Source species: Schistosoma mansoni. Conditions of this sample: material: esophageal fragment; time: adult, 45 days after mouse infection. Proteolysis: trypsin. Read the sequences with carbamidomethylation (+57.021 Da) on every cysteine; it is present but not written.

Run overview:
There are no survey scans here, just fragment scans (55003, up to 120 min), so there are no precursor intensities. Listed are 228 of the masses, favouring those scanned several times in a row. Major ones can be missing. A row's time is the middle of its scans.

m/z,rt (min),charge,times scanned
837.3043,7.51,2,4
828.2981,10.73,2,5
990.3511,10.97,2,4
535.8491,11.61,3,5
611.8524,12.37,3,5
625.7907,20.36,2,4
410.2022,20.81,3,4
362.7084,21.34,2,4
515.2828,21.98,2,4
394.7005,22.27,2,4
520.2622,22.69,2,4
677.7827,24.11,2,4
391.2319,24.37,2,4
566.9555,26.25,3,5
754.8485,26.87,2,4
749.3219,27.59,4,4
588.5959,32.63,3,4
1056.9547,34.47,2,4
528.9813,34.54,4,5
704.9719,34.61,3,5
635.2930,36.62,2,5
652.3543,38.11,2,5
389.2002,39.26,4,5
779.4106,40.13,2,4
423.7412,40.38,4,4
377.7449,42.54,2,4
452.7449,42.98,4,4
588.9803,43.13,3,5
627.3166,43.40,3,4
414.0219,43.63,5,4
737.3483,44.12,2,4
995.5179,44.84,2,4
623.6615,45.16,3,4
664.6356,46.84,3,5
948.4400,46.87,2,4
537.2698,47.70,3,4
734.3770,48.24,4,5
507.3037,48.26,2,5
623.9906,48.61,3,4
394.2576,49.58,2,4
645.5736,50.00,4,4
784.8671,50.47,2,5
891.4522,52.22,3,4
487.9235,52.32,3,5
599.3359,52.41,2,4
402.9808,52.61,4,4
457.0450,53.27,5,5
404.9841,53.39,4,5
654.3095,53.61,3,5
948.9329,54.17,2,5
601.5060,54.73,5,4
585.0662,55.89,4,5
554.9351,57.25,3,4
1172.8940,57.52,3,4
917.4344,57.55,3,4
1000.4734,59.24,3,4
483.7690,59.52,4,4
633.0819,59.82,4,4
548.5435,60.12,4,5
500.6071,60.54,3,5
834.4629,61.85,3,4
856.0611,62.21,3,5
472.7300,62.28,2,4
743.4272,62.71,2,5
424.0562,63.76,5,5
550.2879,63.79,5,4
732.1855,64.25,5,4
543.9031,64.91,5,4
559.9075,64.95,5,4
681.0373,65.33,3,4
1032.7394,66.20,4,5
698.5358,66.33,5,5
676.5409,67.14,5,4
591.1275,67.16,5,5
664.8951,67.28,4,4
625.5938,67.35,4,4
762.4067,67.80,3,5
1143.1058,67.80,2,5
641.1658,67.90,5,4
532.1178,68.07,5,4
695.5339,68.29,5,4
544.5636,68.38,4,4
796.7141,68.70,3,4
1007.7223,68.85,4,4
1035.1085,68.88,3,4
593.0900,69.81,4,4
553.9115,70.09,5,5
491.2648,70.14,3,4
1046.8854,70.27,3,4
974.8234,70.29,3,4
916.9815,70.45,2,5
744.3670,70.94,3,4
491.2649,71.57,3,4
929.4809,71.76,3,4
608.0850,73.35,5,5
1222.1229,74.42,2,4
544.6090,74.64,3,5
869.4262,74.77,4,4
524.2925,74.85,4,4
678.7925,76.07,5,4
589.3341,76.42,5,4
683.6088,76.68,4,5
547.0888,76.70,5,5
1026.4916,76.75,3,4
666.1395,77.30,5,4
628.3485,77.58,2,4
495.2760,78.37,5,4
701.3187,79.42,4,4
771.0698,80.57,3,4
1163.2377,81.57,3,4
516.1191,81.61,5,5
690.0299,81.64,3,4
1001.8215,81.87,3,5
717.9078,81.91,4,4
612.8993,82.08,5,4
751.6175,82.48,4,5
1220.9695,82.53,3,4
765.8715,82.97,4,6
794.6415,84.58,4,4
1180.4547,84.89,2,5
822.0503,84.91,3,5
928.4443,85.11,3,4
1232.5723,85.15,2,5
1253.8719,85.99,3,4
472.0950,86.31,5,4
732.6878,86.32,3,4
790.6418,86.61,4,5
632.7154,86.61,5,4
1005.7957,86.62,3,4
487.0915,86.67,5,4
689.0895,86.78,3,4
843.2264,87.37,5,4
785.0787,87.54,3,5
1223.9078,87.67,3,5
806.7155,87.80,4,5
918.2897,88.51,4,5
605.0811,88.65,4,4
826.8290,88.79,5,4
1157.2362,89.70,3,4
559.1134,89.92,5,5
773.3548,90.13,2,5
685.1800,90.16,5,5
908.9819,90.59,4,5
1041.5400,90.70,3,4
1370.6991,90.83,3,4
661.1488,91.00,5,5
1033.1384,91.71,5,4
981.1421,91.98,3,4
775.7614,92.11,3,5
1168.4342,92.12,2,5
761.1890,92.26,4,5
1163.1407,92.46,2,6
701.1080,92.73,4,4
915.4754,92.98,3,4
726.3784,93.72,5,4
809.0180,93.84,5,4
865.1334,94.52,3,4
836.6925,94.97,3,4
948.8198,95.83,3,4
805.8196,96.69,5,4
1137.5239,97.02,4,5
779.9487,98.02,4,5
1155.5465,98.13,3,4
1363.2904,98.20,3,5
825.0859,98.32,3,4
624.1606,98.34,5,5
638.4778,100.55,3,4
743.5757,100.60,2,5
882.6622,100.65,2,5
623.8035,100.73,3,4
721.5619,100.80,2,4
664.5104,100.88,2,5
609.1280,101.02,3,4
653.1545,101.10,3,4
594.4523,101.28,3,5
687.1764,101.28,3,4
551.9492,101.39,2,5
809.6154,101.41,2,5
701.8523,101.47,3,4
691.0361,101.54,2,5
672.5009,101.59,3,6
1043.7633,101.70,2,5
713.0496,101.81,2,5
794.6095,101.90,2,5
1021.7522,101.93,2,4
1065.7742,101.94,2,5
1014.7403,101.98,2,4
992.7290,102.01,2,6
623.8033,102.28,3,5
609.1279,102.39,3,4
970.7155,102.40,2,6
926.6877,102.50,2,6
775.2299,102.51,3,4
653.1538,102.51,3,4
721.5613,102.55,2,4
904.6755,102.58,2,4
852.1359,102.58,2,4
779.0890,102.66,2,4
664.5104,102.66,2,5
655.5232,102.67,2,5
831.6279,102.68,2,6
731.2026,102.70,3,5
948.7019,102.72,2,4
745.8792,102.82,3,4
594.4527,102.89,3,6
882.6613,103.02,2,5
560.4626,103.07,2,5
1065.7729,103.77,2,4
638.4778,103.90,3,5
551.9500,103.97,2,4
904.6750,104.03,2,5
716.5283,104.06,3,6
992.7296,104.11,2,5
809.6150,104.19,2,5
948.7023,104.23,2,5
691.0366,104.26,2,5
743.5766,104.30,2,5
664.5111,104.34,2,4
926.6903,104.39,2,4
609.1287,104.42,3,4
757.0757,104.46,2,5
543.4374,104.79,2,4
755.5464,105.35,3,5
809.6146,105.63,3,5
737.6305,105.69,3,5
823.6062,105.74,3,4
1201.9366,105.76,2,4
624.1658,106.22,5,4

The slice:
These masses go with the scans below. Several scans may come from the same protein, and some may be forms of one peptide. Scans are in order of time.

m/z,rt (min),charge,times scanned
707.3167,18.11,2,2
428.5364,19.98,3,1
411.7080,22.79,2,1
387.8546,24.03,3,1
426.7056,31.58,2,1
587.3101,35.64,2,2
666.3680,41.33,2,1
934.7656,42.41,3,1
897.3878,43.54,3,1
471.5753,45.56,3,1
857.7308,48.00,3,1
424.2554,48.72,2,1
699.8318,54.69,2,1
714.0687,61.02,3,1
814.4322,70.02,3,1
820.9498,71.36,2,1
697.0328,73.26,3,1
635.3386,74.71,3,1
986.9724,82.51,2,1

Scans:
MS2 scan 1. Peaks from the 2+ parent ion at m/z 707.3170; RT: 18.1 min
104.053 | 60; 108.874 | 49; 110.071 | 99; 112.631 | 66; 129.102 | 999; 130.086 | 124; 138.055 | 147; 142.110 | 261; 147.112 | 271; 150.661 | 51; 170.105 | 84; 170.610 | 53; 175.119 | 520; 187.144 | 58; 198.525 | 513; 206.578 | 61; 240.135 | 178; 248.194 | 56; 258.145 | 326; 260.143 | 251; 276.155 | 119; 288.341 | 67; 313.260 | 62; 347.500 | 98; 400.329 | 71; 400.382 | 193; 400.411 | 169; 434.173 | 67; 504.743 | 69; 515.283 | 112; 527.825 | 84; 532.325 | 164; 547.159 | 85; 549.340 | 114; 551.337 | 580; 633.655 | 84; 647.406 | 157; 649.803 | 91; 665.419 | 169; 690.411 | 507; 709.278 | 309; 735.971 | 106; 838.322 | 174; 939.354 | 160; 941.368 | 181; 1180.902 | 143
Labelled peaks: none
Rank 1: not identified

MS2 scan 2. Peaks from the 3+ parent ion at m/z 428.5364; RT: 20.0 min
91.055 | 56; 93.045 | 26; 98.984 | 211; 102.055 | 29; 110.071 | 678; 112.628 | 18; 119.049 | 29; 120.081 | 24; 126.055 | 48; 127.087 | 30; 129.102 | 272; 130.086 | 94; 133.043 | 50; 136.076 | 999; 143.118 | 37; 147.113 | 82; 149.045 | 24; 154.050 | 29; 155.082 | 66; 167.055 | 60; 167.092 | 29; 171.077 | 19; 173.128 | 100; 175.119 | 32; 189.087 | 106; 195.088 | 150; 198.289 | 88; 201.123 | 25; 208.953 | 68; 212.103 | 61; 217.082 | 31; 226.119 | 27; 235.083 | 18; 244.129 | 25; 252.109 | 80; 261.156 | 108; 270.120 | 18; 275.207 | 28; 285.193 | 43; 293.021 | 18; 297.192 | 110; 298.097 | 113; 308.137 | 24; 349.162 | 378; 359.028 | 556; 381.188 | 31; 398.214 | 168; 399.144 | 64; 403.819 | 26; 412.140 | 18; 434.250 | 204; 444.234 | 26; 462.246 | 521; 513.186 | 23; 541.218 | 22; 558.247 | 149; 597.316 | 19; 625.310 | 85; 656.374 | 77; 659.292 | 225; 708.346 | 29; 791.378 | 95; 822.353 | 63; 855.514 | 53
Labelled peaks: 147.11 [y1+]; 261.16 [y2+]; 398.21 [y3+]; 558.25 [y4+]; 659.29 [y5+]; 822.35 [y6+]; 195.09 [b2+]; 349.16 [b4+]; 462.25 [b5+]; 625.31 [b6+]; 129.10 [y1-H2O+]; 130.09 [y1-NH3+]; 244.13 [y2-NH3+]; 381.19 [y3-NH3+]; 541.22 [y4-NH3+]; 444.23 [b5-H2O+]; 708.35 [b7-H2O+]; 167.09 [a2+]; 434.25 [a5+]; 597.32 [a6+]; 127.09 [internal GP-CO]; 155.08 [internal GP]; 212.10 [internal GPG]; 252.11 [internal HN]; 298.10 [internal CH]; 399.14 [internal TCH]; 412.14 [internal CHN]; 513.19 [internal TCHN]; 110.07 [Imm-H]; 133.04 [Imm-C(cam)]; 136.08 [Imm-Y]
Rank 1: HGPGLYTCHNK - very strong

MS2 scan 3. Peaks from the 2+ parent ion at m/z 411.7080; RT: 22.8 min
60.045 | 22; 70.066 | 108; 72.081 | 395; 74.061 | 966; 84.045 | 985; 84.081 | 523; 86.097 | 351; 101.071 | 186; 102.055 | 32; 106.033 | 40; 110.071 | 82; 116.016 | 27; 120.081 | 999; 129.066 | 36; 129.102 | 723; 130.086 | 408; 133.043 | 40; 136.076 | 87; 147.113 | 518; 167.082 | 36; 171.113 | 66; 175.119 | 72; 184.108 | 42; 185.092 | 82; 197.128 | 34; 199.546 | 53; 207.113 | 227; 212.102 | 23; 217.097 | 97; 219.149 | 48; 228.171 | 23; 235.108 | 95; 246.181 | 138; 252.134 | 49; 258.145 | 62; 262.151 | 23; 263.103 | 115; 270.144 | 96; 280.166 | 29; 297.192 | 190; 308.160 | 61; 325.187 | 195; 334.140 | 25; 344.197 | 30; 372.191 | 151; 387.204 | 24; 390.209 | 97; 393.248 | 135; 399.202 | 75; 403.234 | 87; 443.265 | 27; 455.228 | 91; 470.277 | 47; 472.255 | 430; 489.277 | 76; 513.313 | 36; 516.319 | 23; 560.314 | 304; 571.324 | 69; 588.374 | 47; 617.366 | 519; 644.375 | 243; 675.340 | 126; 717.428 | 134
Labelled peaks: 175.12 [y1+]; 262.15 [y2+]; 390.21 [y3+]; 489.28 [y4+]; 560.31 [y5+]; 675.34 [y6+]; 263.10 [b2+]; 334.14 [b3+]; 472.26 [y4-NH3+]; 235.11 [a2+]; 60.05 [Imm-S]; 72.08 [Imm-V]; 84.05 [Imm-Q-NH3]; 101.07 [Imm-Q]; 120.08 [Imm-F]
Rank 1: FDAVQSR - very strong

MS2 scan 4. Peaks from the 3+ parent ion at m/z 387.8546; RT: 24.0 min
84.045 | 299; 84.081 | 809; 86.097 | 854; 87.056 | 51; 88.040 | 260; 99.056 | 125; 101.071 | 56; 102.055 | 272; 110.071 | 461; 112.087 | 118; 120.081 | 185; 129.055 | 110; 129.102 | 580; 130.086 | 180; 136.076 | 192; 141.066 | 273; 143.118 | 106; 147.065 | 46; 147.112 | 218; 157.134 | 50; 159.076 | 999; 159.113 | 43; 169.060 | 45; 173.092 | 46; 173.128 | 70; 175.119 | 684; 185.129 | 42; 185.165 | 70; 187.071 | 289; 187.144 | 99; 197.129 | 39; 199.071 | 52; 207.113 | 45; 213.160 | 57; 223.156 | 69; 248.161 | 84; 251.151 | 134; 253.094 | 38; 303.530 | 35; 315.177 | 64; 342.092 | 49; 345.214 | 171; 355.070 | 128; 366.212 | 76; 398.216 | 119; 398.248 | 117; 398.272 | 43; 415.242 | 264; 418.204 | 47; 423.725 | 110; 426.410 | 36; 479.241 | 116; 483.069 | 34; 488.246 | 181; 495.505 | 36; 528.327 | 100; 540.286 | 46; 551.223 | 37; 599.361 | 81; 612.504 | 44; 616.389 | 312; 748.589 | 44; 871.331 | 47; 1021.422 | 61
Labelled peaks: 175.12 [y1+]; 616.39 [y5+]; 366.21 [y6++]; 423.73 [y7++]; 488.25 [y8++]; 187.07 [b2+]; 415.24 [y3-NH3+]; 528.33 [y4-NH3+]; 599.36 [y5-NH3+]; 479.24 [y8-H2O++]; 169.06 [b2-H2O+]; 88.04 [a1+]; 159.08 [a2+]; 157.13 [internal AL-CO]; 185.13 [internal AL]; 84.05 [Imm-E-H2O]; 86.10 [Imm-L/I]; 102.06 [Imm-E]; 112.09 [Imm-R-NH3]
Rank 1: DAEDDALTRR - very strong

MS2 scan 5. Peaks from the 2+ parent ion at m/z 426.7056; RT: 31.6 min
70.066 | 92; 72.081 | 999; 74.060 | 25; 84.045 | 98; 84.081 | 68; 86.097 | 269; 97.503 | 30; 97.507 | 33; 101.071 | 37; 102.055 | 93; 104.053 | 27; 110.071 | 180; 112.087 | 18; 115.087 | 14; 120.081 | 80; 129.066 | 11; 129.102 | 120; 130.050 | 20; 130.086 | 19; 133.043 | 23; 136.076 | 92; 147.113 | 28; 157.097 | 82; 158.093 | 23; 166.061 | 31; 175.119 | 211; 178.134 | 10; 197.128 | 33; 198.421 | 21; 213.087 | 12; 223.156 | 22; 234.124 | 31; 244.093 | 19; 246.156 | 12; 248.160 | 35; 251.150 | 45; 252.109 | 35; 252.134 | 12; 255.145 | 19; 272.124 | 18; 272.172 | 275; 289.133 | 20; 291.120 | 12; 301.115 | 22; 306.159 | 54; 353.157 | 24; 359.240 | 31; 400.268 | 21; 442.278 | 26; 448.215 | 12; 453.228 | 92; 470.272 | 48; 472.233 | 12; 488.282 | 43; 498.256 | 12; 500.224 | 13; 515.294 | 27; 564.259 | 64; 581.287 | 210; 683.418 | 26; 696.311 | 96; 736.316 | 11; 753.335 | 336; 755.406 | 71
Labelled peaks: 175.12 [y1+]; 306.16 [y2+]; 453.23 [y3+]; 581.29 [y4+]; 696.31 [y5+]; 753.34 [y6+]; 157.10 [b2+]; 272.12 [b3+]; 158.09 [y1-NH3+]; 289.13 [y2-NH3+]; 564.26 [y4-NH3+]; 129.10 [a2+]; 244.09 [internal DQ]; 301.12 [internal GDQ]; 72.08 [Imm-V]; 84.05 [Imm-Q-NH3]; 101.07 [Imm-Q]; 104.05 [Imm-M]; 112.09 [Imm-R-NH3]; 120.08 [Imm-F]
Rank 1: VGDQFMR - very strong

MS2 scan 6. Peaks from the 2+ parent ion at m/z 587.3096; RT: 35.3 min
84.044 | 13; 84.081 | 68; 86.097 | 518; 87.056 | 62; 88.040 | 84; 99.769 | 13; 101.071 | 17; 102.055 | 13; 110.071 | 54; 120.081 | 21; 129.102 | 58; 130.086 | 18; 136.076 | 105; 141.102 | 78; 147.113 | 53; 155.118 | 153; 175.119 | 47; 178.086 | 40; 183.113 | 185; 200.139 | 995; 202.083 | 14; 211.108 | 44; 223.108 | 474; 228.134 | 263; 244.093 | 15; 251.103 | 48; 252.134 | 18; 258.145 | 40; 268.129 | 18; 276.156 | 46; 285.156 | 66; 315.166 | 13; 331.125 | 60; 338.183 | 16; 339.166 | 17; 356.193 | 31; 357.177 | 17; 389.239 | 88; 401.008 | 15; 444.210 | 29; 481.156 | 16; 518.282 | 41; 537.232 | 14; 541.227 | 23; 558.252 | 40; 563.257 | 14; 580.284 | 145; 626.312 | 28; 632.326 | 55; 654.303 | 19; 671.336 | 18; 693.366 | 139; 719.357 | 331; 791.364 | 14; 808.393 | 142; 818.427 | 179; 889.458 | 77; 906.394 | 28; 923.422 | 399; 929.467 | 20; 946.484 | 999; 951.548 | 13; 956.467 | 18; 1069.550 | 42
Labelled peaks: 147.11 [y1+]; 276.16 [y2+]; 389.24 [y3+]; 518.28 [y4+]; 632.33 [y5+]; 719.36 [y6+]; 818.43 [y7+]; 889.46 [y8+]; 946.48 [y9+]; 228.13 [b2+]; 285.16 [b3+]; 356.19 [b4+]; 129.10 [y1-H2O+]; 130.09 [y1-NH3+]; 258.15 [y2-H2O+]; 211.11 [b2-NH3+]; 268.13 [b3-NH3+]; 338.18 [b4-H2O+]; 339.17 [b4-NH3+]; 87.06 [a1+]; 200.14 [a2+]; 202.08 [internal SN]; 244.09 [internal NE]; 315.17 [internal GAVS]; 331.13 [internal SNE]; 357.18 [internal NEL]; 444.21 [internal SNEL]; 84.04 [Imm-E-H2O]; 84.08 [Imm-K-NH3]; 86.10 [Imm-L/I]; 102.06 [Imm-E]
Rank 1: NIGAVSNELEK - very strong
Probably mixed in: SYDDINQYR (2+, m/z 587.26): 175.12 [y1+]; 251.10 [b2+]; 481.16 [b4+]; 580.28 [y4+]; 693.37 [y5+]; 808.39 [y6+]; 923.42 [y7+]

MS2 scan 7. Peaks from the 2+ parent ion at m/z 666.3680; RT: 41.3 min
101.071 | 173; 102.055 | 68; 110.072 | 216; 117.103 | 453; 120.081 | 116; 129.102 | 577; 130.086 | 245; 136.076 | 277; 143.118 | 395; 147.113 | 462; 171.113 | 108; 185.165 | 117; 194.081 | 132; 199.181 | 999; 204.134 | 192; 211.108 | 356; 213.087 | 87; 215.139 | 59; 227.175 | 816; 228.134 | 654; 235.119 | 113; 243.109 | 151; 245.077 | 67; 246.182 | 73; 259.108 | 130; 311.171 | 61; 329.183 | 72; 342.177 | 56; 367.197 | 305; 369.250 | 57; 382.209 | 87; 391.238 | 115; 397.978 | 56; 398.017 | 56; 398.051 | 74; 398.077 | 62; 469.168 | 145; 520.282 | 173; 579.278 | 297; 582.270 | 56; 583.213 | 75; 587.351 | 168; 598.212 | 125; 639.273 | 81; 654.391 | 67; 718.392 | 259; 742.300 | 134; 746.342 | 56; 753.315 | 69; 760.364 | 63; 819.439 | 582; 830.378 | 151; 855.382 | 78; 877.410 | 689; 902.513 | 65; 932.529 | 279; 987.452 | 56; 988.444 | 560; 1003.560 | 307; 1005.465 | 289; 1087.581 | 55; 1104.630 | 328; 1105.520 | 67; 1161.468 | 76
Labelled peaks: 147.11 [y1+]; 246.18 [y2+]; 587.35 [y5+]; 718.39 [y6+]; 819.44 [y7+]; 932.53 [y8+]; 1003.56 [y9+]; 228.13 [b2+]; 329.18 [b3+]; 129.10 [y1-H2O+]; 130.09 [y1-NH3+]; 1087.58 [y10-NH3+]; 211.11 [b2-NH3+]; 311.17 [b3-H2O+]; 382.21 [b4-H2O+]; 342.18 [internal NQV]; 101.07 [Imm-Q]
Rank 1: VQTALTMNQVVK - strong

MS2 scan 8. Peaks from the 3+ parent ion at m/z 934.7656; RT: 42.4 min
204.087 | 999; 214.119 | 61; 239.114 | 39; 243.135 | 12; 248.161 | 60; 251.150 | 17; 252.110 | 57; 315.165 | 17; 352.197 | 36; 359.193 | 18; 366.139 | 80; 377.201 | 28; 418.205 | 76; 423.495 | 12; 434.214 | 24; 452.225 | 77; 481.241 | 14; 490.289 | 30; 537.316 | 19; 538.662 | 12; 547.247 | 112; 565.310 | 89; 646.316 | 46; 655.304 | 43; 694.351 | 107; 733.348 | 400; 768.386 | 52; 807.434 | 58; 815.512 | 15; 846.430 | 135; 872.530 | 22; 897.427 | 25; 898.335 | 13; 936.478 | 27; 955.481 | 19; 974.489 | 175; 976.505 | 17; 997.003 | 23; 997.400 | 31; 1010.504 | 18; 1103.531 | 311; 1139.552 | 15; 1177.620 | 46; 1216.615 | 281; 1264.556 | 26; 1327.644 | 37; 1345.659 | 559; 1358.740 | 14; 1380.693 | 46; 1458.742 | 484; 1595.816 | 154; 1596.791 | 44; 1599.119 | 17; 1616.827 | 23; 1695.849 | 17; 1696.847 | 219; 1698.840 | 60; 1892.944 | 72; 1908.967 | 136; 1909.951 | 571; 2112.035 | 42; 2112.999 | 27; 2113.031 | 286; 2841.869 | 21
Labelled peaks: 418.21 [y3+]; 547.25 [y4+]; 646.32 [y5+]; 733.35 [y6+]; 846.43 [y7+]; 974.49 [y8+]; 1103.53 [y9+]; 1216.62 [y10+]; 1345.66 [y11+]; 1458.74 [y12+]; 1696.85 [y14+]; 214.12 [b2+]; 315.17 [b3+]; 452.23 [b4+]; 565.31 [b5+]; 694.35 [b6+]; 807.43 [b7+]; 936.48 [b8+]; 1177.62 [b10+]; 1327.64 [y11-H2O+]; 434.21 [b4-H2O+]; 537.32 [a5+]; 204.09 [HexNAc]; 366.14 [HexHexNAc]; 955.48 [Y0++]; 1909.95 [Y0+]; 2113.03 [Y1+]; 239.11 [internal TH]; 243.14 [internal LE]; 251.15 [internal HL]; 352.20 [internal THL]; 481.24 [internal THLE]
Rank 1: N[+892.3172]VTHLEIEQISVENER - strong

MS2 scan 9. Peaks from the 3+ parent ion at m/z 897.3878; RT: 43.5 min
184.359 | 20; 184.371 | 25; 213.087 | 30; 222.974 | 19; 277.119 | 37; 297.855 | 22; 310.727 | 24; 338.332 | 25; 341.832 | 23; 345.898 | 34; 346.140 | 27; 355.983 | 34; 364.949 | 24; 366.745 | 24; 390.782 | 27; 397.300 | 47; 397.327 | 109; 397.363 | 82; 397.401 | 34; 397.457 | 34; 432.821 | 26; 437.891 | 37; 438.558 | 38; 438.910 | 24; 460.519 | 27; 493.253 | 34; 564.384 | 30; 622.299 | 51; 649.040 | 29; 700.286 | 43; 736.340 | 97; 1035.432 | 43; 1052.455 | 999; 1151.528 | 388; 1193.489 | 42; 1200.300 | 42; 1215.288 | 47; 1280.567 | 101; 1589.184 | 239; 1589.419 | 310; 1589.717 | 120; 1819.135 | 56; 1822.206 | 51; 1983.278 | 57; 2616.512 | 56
Labelled peaks: none
Rank 1: none found

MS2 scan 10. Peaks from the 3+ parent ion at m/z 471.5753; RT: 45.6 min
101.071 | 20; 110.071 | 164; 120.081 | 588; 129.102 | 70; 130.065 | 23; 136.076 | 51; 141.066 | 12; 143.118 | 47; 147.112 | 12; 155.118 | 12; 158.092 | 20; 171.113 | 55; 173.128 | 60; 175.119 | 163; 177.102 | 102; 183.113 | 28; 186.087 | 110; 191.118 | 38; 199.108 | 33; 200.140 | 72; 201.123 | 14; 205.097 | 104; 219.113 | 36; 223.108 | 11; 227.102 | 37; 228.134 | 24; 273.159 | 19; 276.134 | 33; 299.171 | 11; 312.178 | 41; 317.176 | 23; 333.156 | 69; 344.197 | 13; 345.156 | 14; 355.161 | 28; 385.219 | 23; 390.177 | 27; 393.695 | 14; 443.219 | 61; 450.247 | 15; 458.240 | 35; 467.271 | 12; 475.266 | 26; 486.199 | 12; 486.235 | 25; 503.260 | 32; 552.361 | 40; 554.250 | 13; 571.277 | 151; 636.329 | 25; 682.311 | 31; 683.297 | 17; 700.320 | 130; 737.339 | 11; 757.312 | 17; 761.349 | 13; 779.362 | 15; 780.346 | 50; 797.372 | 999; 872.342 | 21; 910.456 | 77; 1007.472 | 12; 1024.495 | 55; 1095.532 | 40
Labelled peaks: 175.12 [y1+]; 312.18 [y2+]; 443.22 [y3+]; 571.28 [y4+]; 700.32 [y5+]; 797.37 [y6+]; 910.46 [y7+]; 1024.50 [y8+]; 1095.53 [y9+]; 171.11 [b2+]; 503.26 [b5+]; 158.09 [y1-NH3+]; 554.25 [y4-NH3+]; 682.31 [y5-H2O+]; 683.30 [y5-NH3+]; 779.36 [y6-H2O+]; 780.35 [y6-NH3+]; 1007.47 [y8-NH3+]; 486.24 [b5-NH3+]; 143.12 [a2+]; 475.27 [a5+]; 177.10 [internal GF-CO]; 186.09 [internal AN]; 191.12 [internal FA-CO]; 199.11 [internal PE-CO]; 200.14 [internal NL-CO]; 205.10 [internal GF]; 219.11 [internal FA]; 227.10 [internal PE]; 228.13 [internal NL]; 276.13 [internal GFA]; 299.17 [internal ANL]; 333.16 [internal FAN]; 355.16 [internal PEQ]; 390.18 [internal GFAN]; 486.20 [internal PEQM]; 101.07 [Imm-Q]; 110.07 [Imm-H]; 120.08 [Imm-F]
Rank 1: LGFANLPEQMHR - very strong

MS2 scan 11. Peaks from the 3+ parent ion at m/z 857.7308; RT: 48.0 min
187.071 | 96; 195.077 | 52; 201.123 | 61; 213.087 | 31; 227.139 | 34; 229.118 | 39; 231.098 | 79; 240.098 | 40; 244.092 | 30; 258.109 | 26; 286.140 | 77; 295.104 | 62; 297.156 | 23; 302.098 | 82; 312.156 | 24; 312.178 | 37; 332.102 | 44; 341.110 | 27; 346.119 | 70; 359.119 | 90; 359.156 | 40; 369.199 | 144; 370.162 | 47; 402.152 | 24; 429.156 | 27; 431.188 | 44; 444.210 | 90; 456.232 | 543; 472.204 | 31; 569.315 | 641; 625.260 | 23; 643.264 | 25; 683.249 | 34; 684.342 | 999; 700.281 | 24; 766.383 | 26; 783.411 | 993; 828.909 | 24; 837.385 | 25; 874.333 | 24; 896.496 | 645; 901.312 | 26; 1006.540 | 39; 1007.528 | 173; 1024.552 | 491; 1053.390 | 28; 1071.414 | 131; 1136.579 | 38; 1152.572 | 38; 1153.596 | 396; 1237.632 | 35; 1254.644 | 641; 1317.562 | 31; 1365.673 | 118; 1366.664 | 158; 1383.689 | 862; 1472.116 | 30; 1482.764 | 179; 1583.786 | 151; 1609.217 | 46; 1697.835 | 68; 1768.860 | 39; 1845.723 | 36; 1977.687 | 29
Labelled peaks: 312.18 [y2+]; 369.20 [y3+]; 456.23 [y4+]; 569.32 [y5+]; 684.34 [y6+]; 783.41 [y7+]; 896.50 [y8+]; 1024.55 [y9+]; 1153.60 [y10+]; 1254.64 [y11+]; 1383.69 [y12+]; 1482.76 [y13+]; 1697.84 [y15+]; 286.14 [b3+]; 472.20 [b5+]; 643.26 [b7+]; 874.33 [b9+]; 766.38 [y7-NH3+]; 1006.54 [y9-H2O+]; 1007.53 [y9-NH3+]; 1136.58 [y10-NH3+]; 1365.67 [y12-H2O+]; 1366.66 [y12-NH3+]; 625.26 [b7-H2O+]; 1071.41 [b11-H2O+]; 444.21 [a5+]; 187.07 [internal GE]; 201.12 [internal TV]; 213.09 [internal ET-H2O]; 229.12 [internal ID]; 231.10 [internal ET]; 240.10 [internal EQ-H2O]; 244.09 [internal GEG]; 258.11 [internal EQ]; 302.10 [internal DGE]; 332.10 [internal GNC]; 346.12 [internal NCA]; 359.12 [internal DGEG]; 359.16 [internal TEQ]
Rank 1: GIDGEGNCANTVETEQLVDISGHR - very strong

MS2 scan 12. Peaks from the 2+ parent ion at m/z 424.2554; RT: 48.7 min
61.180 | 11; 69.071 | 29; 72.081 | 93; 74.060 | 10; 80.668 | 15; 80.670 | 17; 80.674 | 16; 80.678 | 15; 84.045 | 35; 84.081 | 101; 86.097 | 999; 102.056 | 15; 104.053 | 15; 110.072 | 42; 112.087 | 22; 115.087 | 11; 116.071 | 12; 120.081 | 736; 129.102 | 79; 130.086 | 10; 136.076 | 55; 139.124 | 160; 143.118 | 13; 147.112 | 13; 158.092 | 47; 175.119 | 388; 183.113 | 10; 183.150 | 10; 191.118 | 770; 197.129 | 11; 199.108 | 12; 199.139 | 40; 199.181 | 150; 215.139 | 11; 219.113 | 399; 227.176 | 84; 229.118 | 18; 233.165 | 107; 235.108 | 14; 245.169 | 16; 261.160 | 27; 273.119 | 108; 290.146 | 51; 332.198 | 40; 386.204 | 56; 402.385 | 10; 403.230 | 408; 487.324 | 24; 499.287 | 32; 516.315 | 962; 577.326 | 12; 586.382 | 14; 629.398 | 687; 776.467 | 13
Labelled peaks: 175.12 [y1+]; 290.15 [y2+]; 403.23 [y3+]; 516.32 [y4+]; 629.40 [y5+]; 776.47 [y6+]; 219.11 [b2+]; 332.20 [b3+]; 158.09 [y1-NH3+]; 273.12 [y2-NH3+]; 386.20 [y3-NH3+]; 499.29 [y4-NH3+]; 191.12 [a2+]; 199.18 [internal II-CO]; 227.18 [internal II]; 229.12 [internal ID]; 233.17 [internal FI-CO]; 261.16 [internal FI]; 86.10 [Imm-L/I]; 112.09 [Imm-R-NH3]; 120.08 [Imm-F]
Rank 1: AFIIIDR - very strong

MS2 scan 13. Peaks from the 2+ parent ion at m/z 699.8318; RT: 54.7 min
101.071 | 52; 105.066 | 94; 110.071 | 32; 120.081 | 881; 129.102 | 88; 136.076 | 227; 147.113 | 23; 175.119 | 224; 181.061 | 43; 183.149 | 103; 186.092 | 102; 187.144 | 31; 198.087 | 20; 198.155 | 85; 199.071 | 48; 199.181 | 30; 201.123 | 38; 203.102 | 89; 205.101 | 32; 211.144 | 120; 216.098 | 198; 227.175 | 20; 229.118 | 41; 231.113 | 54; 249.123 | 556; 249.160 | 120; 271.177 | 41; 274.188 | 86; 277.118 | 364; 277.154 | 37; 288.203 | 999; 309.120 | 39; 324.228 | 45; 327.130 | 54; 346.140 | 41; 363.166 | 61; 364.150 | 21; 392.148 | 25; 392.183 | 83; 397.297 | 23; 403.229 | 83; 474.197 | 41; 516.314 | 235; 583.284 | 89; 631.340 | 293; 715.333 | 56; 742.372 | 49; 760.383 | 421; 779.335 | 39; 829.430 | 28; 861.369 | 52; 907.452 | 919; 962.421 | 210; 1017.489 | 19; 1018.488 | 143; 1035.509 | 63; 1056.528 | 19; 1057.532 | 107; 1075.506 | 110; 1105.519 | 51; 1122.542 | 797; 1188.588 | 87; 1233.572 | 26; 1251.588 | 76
Labelled peaks: 175.12 [y1+]; 288.20 [y2+]; 403.23 [y3+]; 516.31 [y4+]; 631.34 [y5+]; 760.38 [y6+]; 907.45 [y7+]; 1035.51 [y8+]; 1122.54 [y9+]; 1251.59 [y10+]; 277.12 [b2+]; 364.15 [b3+]; 271.18 [y2-NH3+]; 742.37 [y6-H2O+]; 1018.49 [y8-NH3+]; 1105.52 [y9-NH3+]; 1233.57 [y10-H2O+]; 346.14 [b3-H2O+]; 474.20 [b4-H2O+]; 249.12 [a2+]; 198.09 [internal SQ-H2O]; 201.12 [internal DL-CO]; 216.10 [internal SQ]; 229.12 [internal DL]; 363.17 [internal SQF]; 392.15 [internal FED]; 101.07 [Imm-Q]; 120.08 [Imm-F]
Rank 1: FESQFEDLDIR - very strong

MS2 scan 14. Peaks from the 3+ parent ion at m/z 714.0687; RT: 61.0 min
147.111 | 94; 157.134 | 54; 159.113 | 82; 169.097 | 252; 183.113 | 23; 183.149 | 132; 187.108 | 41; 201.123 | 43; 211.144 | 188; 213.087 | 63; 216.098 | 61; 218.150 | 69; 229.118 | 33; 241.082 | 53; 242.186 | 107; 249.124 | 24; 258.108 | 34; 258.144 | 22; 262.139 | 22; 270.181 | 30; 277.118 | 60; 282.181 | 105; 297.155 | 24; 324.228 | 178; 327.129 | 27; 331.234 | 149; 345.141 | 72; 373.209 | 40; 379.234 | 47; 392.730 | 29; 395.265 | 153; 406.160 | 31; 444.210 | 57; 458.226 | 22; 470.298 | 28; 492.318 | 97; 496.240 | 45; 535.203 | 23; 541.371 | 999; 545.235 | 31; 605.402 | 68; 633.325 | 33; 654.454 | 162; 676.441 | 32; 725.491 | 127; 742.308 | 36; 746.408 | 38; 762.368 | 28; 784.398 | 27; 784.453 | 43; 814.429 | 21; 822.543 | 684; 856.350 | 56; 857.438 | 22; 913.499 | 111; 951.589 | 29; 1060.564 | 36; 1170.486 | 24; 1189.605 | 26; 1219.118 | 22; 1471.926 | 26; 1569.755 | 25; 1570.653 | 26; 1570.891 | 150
Labelled peaks: 147.11 [y1+]; 218.15 [y2+]; 331.23 [y3+]; 541.37 [y5+]; 654.45 [y6+]; 725.49 [y7+]; 822.54 [y8+]; 951.59 [y9+]; 187.11 [b2+]; 444.21 [b4+]; 784.45 [b7+]; 392.73 [b7++]; 913.50 [b8+]; 1060.56 [b9+]; 1189.61 [b10+]; 201.12 [y2-NH3+]; 169.10 [b2-H2O+]; 297.16 [b3-H2O+]; 159.11 [a2+]; 183.15 [internal IP-CO]; 211.14 [internal IP]; 216.10 [internal SQ]; 229.12 [internal VE]; 242.19 [internal LK]; 249.12 [internal EF-CO]; 258.11 [internal QE]; 277.12 [internal EF]; 282.18 [internal PAI]; 324.23 [internal IPI]; 327.13 [internal SQE-H2O]; 345.14 [internal SQE]; 379.23 [internal PAIP]; 395.27 [internal AIPI]; 406.16 [internal EFE]; 458.23 [internal SQEL]; 470.30 [internal ELKV]; 492.32 [internal PAIPI]; 535.20 [internal EFEE]; 605.40 [internal PAIPII]
Rank 1: VSQELKVEFEEPAIPIIAK - very strong

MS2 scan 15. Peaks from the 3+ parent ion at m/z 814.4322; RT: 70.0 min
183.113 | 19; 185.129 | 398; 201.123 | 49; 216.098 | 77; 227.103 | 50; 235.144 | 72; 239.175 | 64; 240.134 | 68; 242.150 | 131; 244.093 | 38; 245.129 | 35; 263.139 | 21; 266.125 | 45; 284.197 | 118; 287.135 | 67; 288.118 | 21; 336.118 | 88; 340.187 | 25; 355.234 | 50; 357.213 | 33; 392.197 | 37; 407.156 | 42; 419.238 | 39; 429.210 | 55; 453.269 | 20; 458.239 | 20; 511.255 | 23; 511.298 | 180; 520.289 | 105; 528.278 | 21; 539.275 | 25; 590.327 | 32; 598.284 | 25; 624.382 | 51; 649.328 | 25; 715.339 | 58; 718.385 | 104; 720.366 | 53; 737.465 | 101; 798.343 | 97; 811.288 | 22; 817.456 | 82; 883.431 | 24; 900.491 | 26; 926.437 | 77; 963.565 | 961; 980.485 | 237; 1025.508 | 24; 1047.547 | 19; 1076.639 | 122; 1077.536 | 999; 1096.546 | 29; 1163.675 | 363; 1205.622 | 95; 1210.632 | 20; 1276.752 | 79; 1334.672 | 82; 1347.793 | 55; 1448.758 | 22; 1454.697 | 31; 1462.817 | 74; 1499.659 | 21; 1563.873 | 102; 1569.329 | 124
Labelled peaks: 511.30 [y4+]; 624.38 [y5+]; 737.47 [y6+]; 963.57 [y8+]; 1076.64 [y9+]; 1163.68 [y10+]; 1276.75 [y11+]; 1347.79 [y12+]; 1462.82 [y13+]; 1563.87 [y14+]; 185.13 [b2+]; 284.20 [b3+]; 357.21 [y3-NH3+]; 1025.51 [b20-H2O++]; 183.11 [internal LS-H2O]; 201.12 [internal LS]; 227.10 [internal PE]; 235.14 [internal VY-CO]; 263.14 [internal VY]; 266.13 [internal HQ]; 288.12 [internal ATD]; 336.12 [internal YGD]; 340.19 [internal LPE]; 453.27 [internal LPEL]; 590.33 [internal PELIH]; 718.39 [internal PELIHQ]
Rank 1: LAVYGDMGATDALSLPELIHQVK - very strong

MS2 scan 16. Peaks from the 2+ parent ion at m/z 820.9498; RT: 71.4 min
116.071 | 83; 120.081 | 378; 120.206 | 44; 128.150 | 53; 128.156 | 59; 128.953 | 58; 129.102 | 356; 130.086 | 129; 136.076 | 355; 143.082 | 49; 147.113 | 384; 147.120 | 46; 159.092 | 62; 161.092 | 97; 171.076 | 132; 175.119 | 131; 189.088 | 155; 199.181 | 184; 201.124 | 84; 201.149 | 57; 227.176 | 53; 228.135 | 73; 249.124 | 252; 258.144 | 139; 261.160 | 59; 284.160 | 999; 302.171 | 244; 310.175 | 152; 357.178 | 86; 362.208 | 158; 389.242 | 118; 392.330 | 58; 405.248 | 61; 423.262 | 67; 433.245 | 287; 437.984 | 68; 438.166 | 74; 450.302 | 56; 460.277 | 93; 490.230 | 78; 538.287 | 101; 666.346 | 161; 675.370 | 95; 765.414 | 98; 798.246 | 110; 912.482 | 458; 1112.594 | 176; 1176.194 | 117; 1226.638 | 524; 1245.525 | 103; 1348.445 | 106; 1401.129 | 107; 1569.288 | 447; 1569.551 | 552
Labelled peaks: 147.11 [y1+]; 310.18 [y2+]; 423.26 [y3+]; 538.29 [y4+]; 666.35 [y5+]; 765.41 [y6+]; 912.48 [y7+]; 1112.59 [y9+]; 1226.64 [y10+]; 189.09 [b2+]; 302.17 [b3+]; 129.10 [y1-H2O+]; 130.09 [y1-NH3+]; 405.25 [y3-H2O+]; 171.08 [b2-H2O+]; 284.16 [b3-H2O+]; 161.09 [a2+]; 199.18 [internal LI-CO]; 201.12 [internal SL]; 227.18 [internal LI]; 228.14 [internal IN]; 261.16 [internal LF]; 357.18 [internal QDL]; 490.23 [internal FVQD]; 120.08 [Imm-F]; 136.08 [Imm-Y]
Rank 1: STLINSLFVQDLYK - very strong

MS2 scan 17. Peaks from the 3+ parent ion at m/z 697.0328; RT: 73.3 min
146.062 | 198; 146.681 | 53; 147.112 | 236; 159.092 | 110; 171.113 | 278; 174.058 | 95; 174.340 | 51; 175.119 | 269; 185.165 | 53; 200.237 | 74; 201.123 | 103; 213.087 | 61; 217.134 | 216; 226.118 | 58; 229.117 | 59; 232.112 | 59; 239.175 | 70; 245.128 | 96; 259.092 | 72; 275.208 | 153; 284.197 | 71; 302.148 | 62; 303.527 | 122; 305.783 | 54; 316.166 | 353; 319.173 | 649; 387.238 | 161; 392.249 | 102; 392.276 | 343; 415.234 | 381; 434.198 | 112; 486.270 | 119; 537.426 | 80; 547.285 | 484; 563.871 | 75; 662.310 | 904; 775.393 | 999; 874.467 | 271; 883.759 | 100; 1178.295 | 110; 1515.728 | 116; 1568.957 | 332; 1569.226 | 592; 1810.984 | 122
Labelled peaks: 175.12 [y1+]; 319.17 [y3+]; 434.20 [y4+]; 547.29 [y5+]; 662.31 [y6+]; 775.39 [y7+]; 874.47 [y8+]; 171.11 [b2+]; 284.20 [b3+]; 245.13 [y2-NH3+]; 302.15 [y3-NH3+]; 201.12 [internal ID-CO]; 229.12 [internal ID]; 316.17 [internal PFA]; 415.23 [internal PFAV]
Rank 1: AVLPFAVVGSNCVIDLDGSR - strong

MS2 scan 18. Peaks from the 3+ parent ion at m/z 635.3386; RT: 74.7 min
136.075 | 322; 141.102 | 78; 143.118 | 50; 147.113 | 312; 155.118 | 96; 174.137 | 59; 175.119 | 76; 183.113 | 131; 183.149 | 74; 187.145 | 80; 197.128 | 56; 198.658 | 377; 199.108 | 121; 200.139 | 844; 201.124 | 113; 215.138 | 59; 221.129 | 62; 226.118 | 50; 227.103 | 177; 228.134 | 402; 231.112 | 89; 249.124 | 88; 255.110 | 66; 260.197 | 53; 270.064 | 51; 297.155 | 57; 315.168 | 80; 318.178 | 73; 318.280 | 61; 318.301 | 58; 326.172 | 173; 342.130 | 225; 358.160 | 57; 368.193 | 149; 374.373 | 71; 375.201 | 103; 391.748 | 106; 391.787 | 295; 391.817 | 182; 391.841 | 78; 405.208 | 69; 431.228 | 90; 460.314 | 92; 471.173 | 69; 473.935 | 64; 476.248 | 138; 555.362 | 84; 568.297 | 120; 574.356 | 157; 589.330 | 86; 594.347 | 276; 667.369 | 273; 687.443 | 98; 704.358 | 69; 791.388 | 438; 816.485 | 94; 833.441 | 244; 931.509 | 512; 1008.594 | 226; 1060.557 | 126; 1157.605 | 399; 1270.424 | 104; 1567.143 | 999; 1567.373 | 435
Labelled peaks: 147.11 [y1+]; 260.20 [y2+]; 187.15 [y3++]; 460.31 [y4+]; 574.36 [y5+]; 687.44 [y6+]; 816.49 [y7+]; 931.51 [y8+]; 1060.56 [y9+]; 1157.61 [y10+]; 228.13 [b2+]; 375.20 [b3+]; 476.25 [b4+]; 589.33 [b5+]; 200.14 [a2+]; 297.16 [internal INS-H2O]; 315.17 [internal INS]; 342.13 [internal PED]; 358.16 [internal DEI]; 471.17 [internal PEDE]
Rank 1: NIFTLSAPEDEINSLIK - very strong

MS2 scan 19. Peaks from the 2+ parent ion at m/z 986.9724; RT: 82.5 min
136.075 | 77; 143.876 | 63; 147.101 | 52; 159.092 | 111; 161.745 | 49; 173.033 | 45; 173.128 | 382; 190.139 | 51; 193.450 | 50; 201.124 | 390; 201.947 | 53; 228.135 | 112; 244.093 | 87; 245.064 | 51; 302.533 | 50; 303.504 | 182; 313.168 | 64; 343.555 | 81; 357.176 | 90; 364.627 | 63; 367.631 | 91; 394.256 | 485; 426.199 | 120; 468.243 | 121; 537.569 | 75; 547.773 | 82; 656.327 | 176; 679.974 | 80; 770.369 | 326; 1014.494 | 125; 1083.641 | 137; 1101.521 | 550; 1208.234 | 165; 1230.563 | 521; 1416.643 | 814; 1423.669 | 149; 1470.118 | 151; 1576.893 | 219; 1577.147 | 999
Labelled peaks: 468.24 [y4+]; 656.33 [y6+]; 770.37 [y7+]; 1014.49 [y9+]; 1101.52 [y10+]; 1230.56 [y11+]; 1416.64 [y12+]; 201.12 [b2+]; 173.13 [a2+]; 228.14 [internal LN]; 244.09 [internal NE]; 357.18 [internal LNE]; 159.09 [Imm-W]
Rank 1: SLLNEWESMLNSTSSFK - very strong

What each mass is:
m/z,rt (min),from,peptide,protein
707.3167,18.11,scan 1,unassigned,-
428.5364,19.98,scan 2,HGPGLYTCHNK,Purple acid phosphatase (A0A3Q0KN95)
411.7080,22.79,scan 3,FDAVQSR,Charged multivesicular body protein 1a (A0A3Q0KG83)
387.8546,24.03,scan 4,DAEDDALTRR,Charged multivesicular body protein 1a (A0A3Q0KG83)
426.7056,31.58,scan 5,VGDQFMR,Purple acid phosphatase (A0A3Q0KN95)
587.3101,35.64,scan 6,NIGAVSNELEK,Charged multivesicular body protein 1a (A0A3Q0KG83)
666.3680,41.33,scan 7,VQTALTMNQVVK,Charged multivesicular body protein 1a (A0A3Q0KG83)
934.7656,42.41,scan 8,N[+892.3172]VTHLEIEQISVENER,Purple acid phosphatase (A0A3Q0KN95)
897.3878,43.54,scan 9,unassigned,-
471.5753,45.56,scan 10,LGFANLPEQMHR,Septin (S5XLH6)
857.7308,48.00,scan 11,GIDGEGNCANTVETEQLVDISGHR,Phosphatidylinositol-3-phosphatase SAC1 (G4VJY4)
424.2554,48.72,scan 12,AFIIIDR,Phosphatidylinositol-3-phosphatase SAC1 (G4VJY4)
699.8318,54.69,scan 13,FESQFEDLDIR,Charged multivesicular body protein 1a (A0A3Q0KG83)
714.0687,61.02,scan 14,VSQELKVEFEEPAIPIIAK,Phosphatidylinositol-3-phosphatase SAC1 (G4VJY4)
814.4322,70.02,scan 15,LAVYGDMGATDALSLPELIHQVK,Purple acid phosphatase (A0A3Q0KN95)
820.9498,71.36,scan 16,STLINSLFVQDLYK,Septin (S5XLH6)
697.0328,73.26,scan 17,AVLPFAVVGSNCVIDLDGSR,Septin (S5XLH6)
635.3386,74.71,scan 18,NIFTLSAPEDEINSLIK,Charged multivesicular body protein 1a (A0A3Q0KG83)
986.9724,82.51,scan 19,SLLNEWESMLNSTSSFK,Phosphatidylinositol-3-phosphatase SAC1 (G4VJY4)

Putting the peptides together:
- Scans 2, 5, 8 and 15: 4 peptides of Purple acid phosphatase (A0A3Q0KN95). These scans cover residues 132-154, 179-185, 414-429 and 444-454 of its 465 residues.
- Scans 3, 4, 6, 7, 13 and 18: 6 peptides of Charged multivesicular body protein 1a (A0A3Q0KG83). These scans cover residues 77-106, 123-133, 143-159 and 192-201 of its 212 residues.
- Scans 10, 16 and 17: 3 peptides of Septin (S5XLH6). These scans cover residues 66-77, 99-112 and 281-300 of its 450 residues.
- Scans 11, 12, 14 and 19: 4 peptides of Phosphatidylinositol-3-phosphatase SAC1 (G4VJY4). These scans cover residues 24-49, 167-183 and 242-265 of its 648 residues.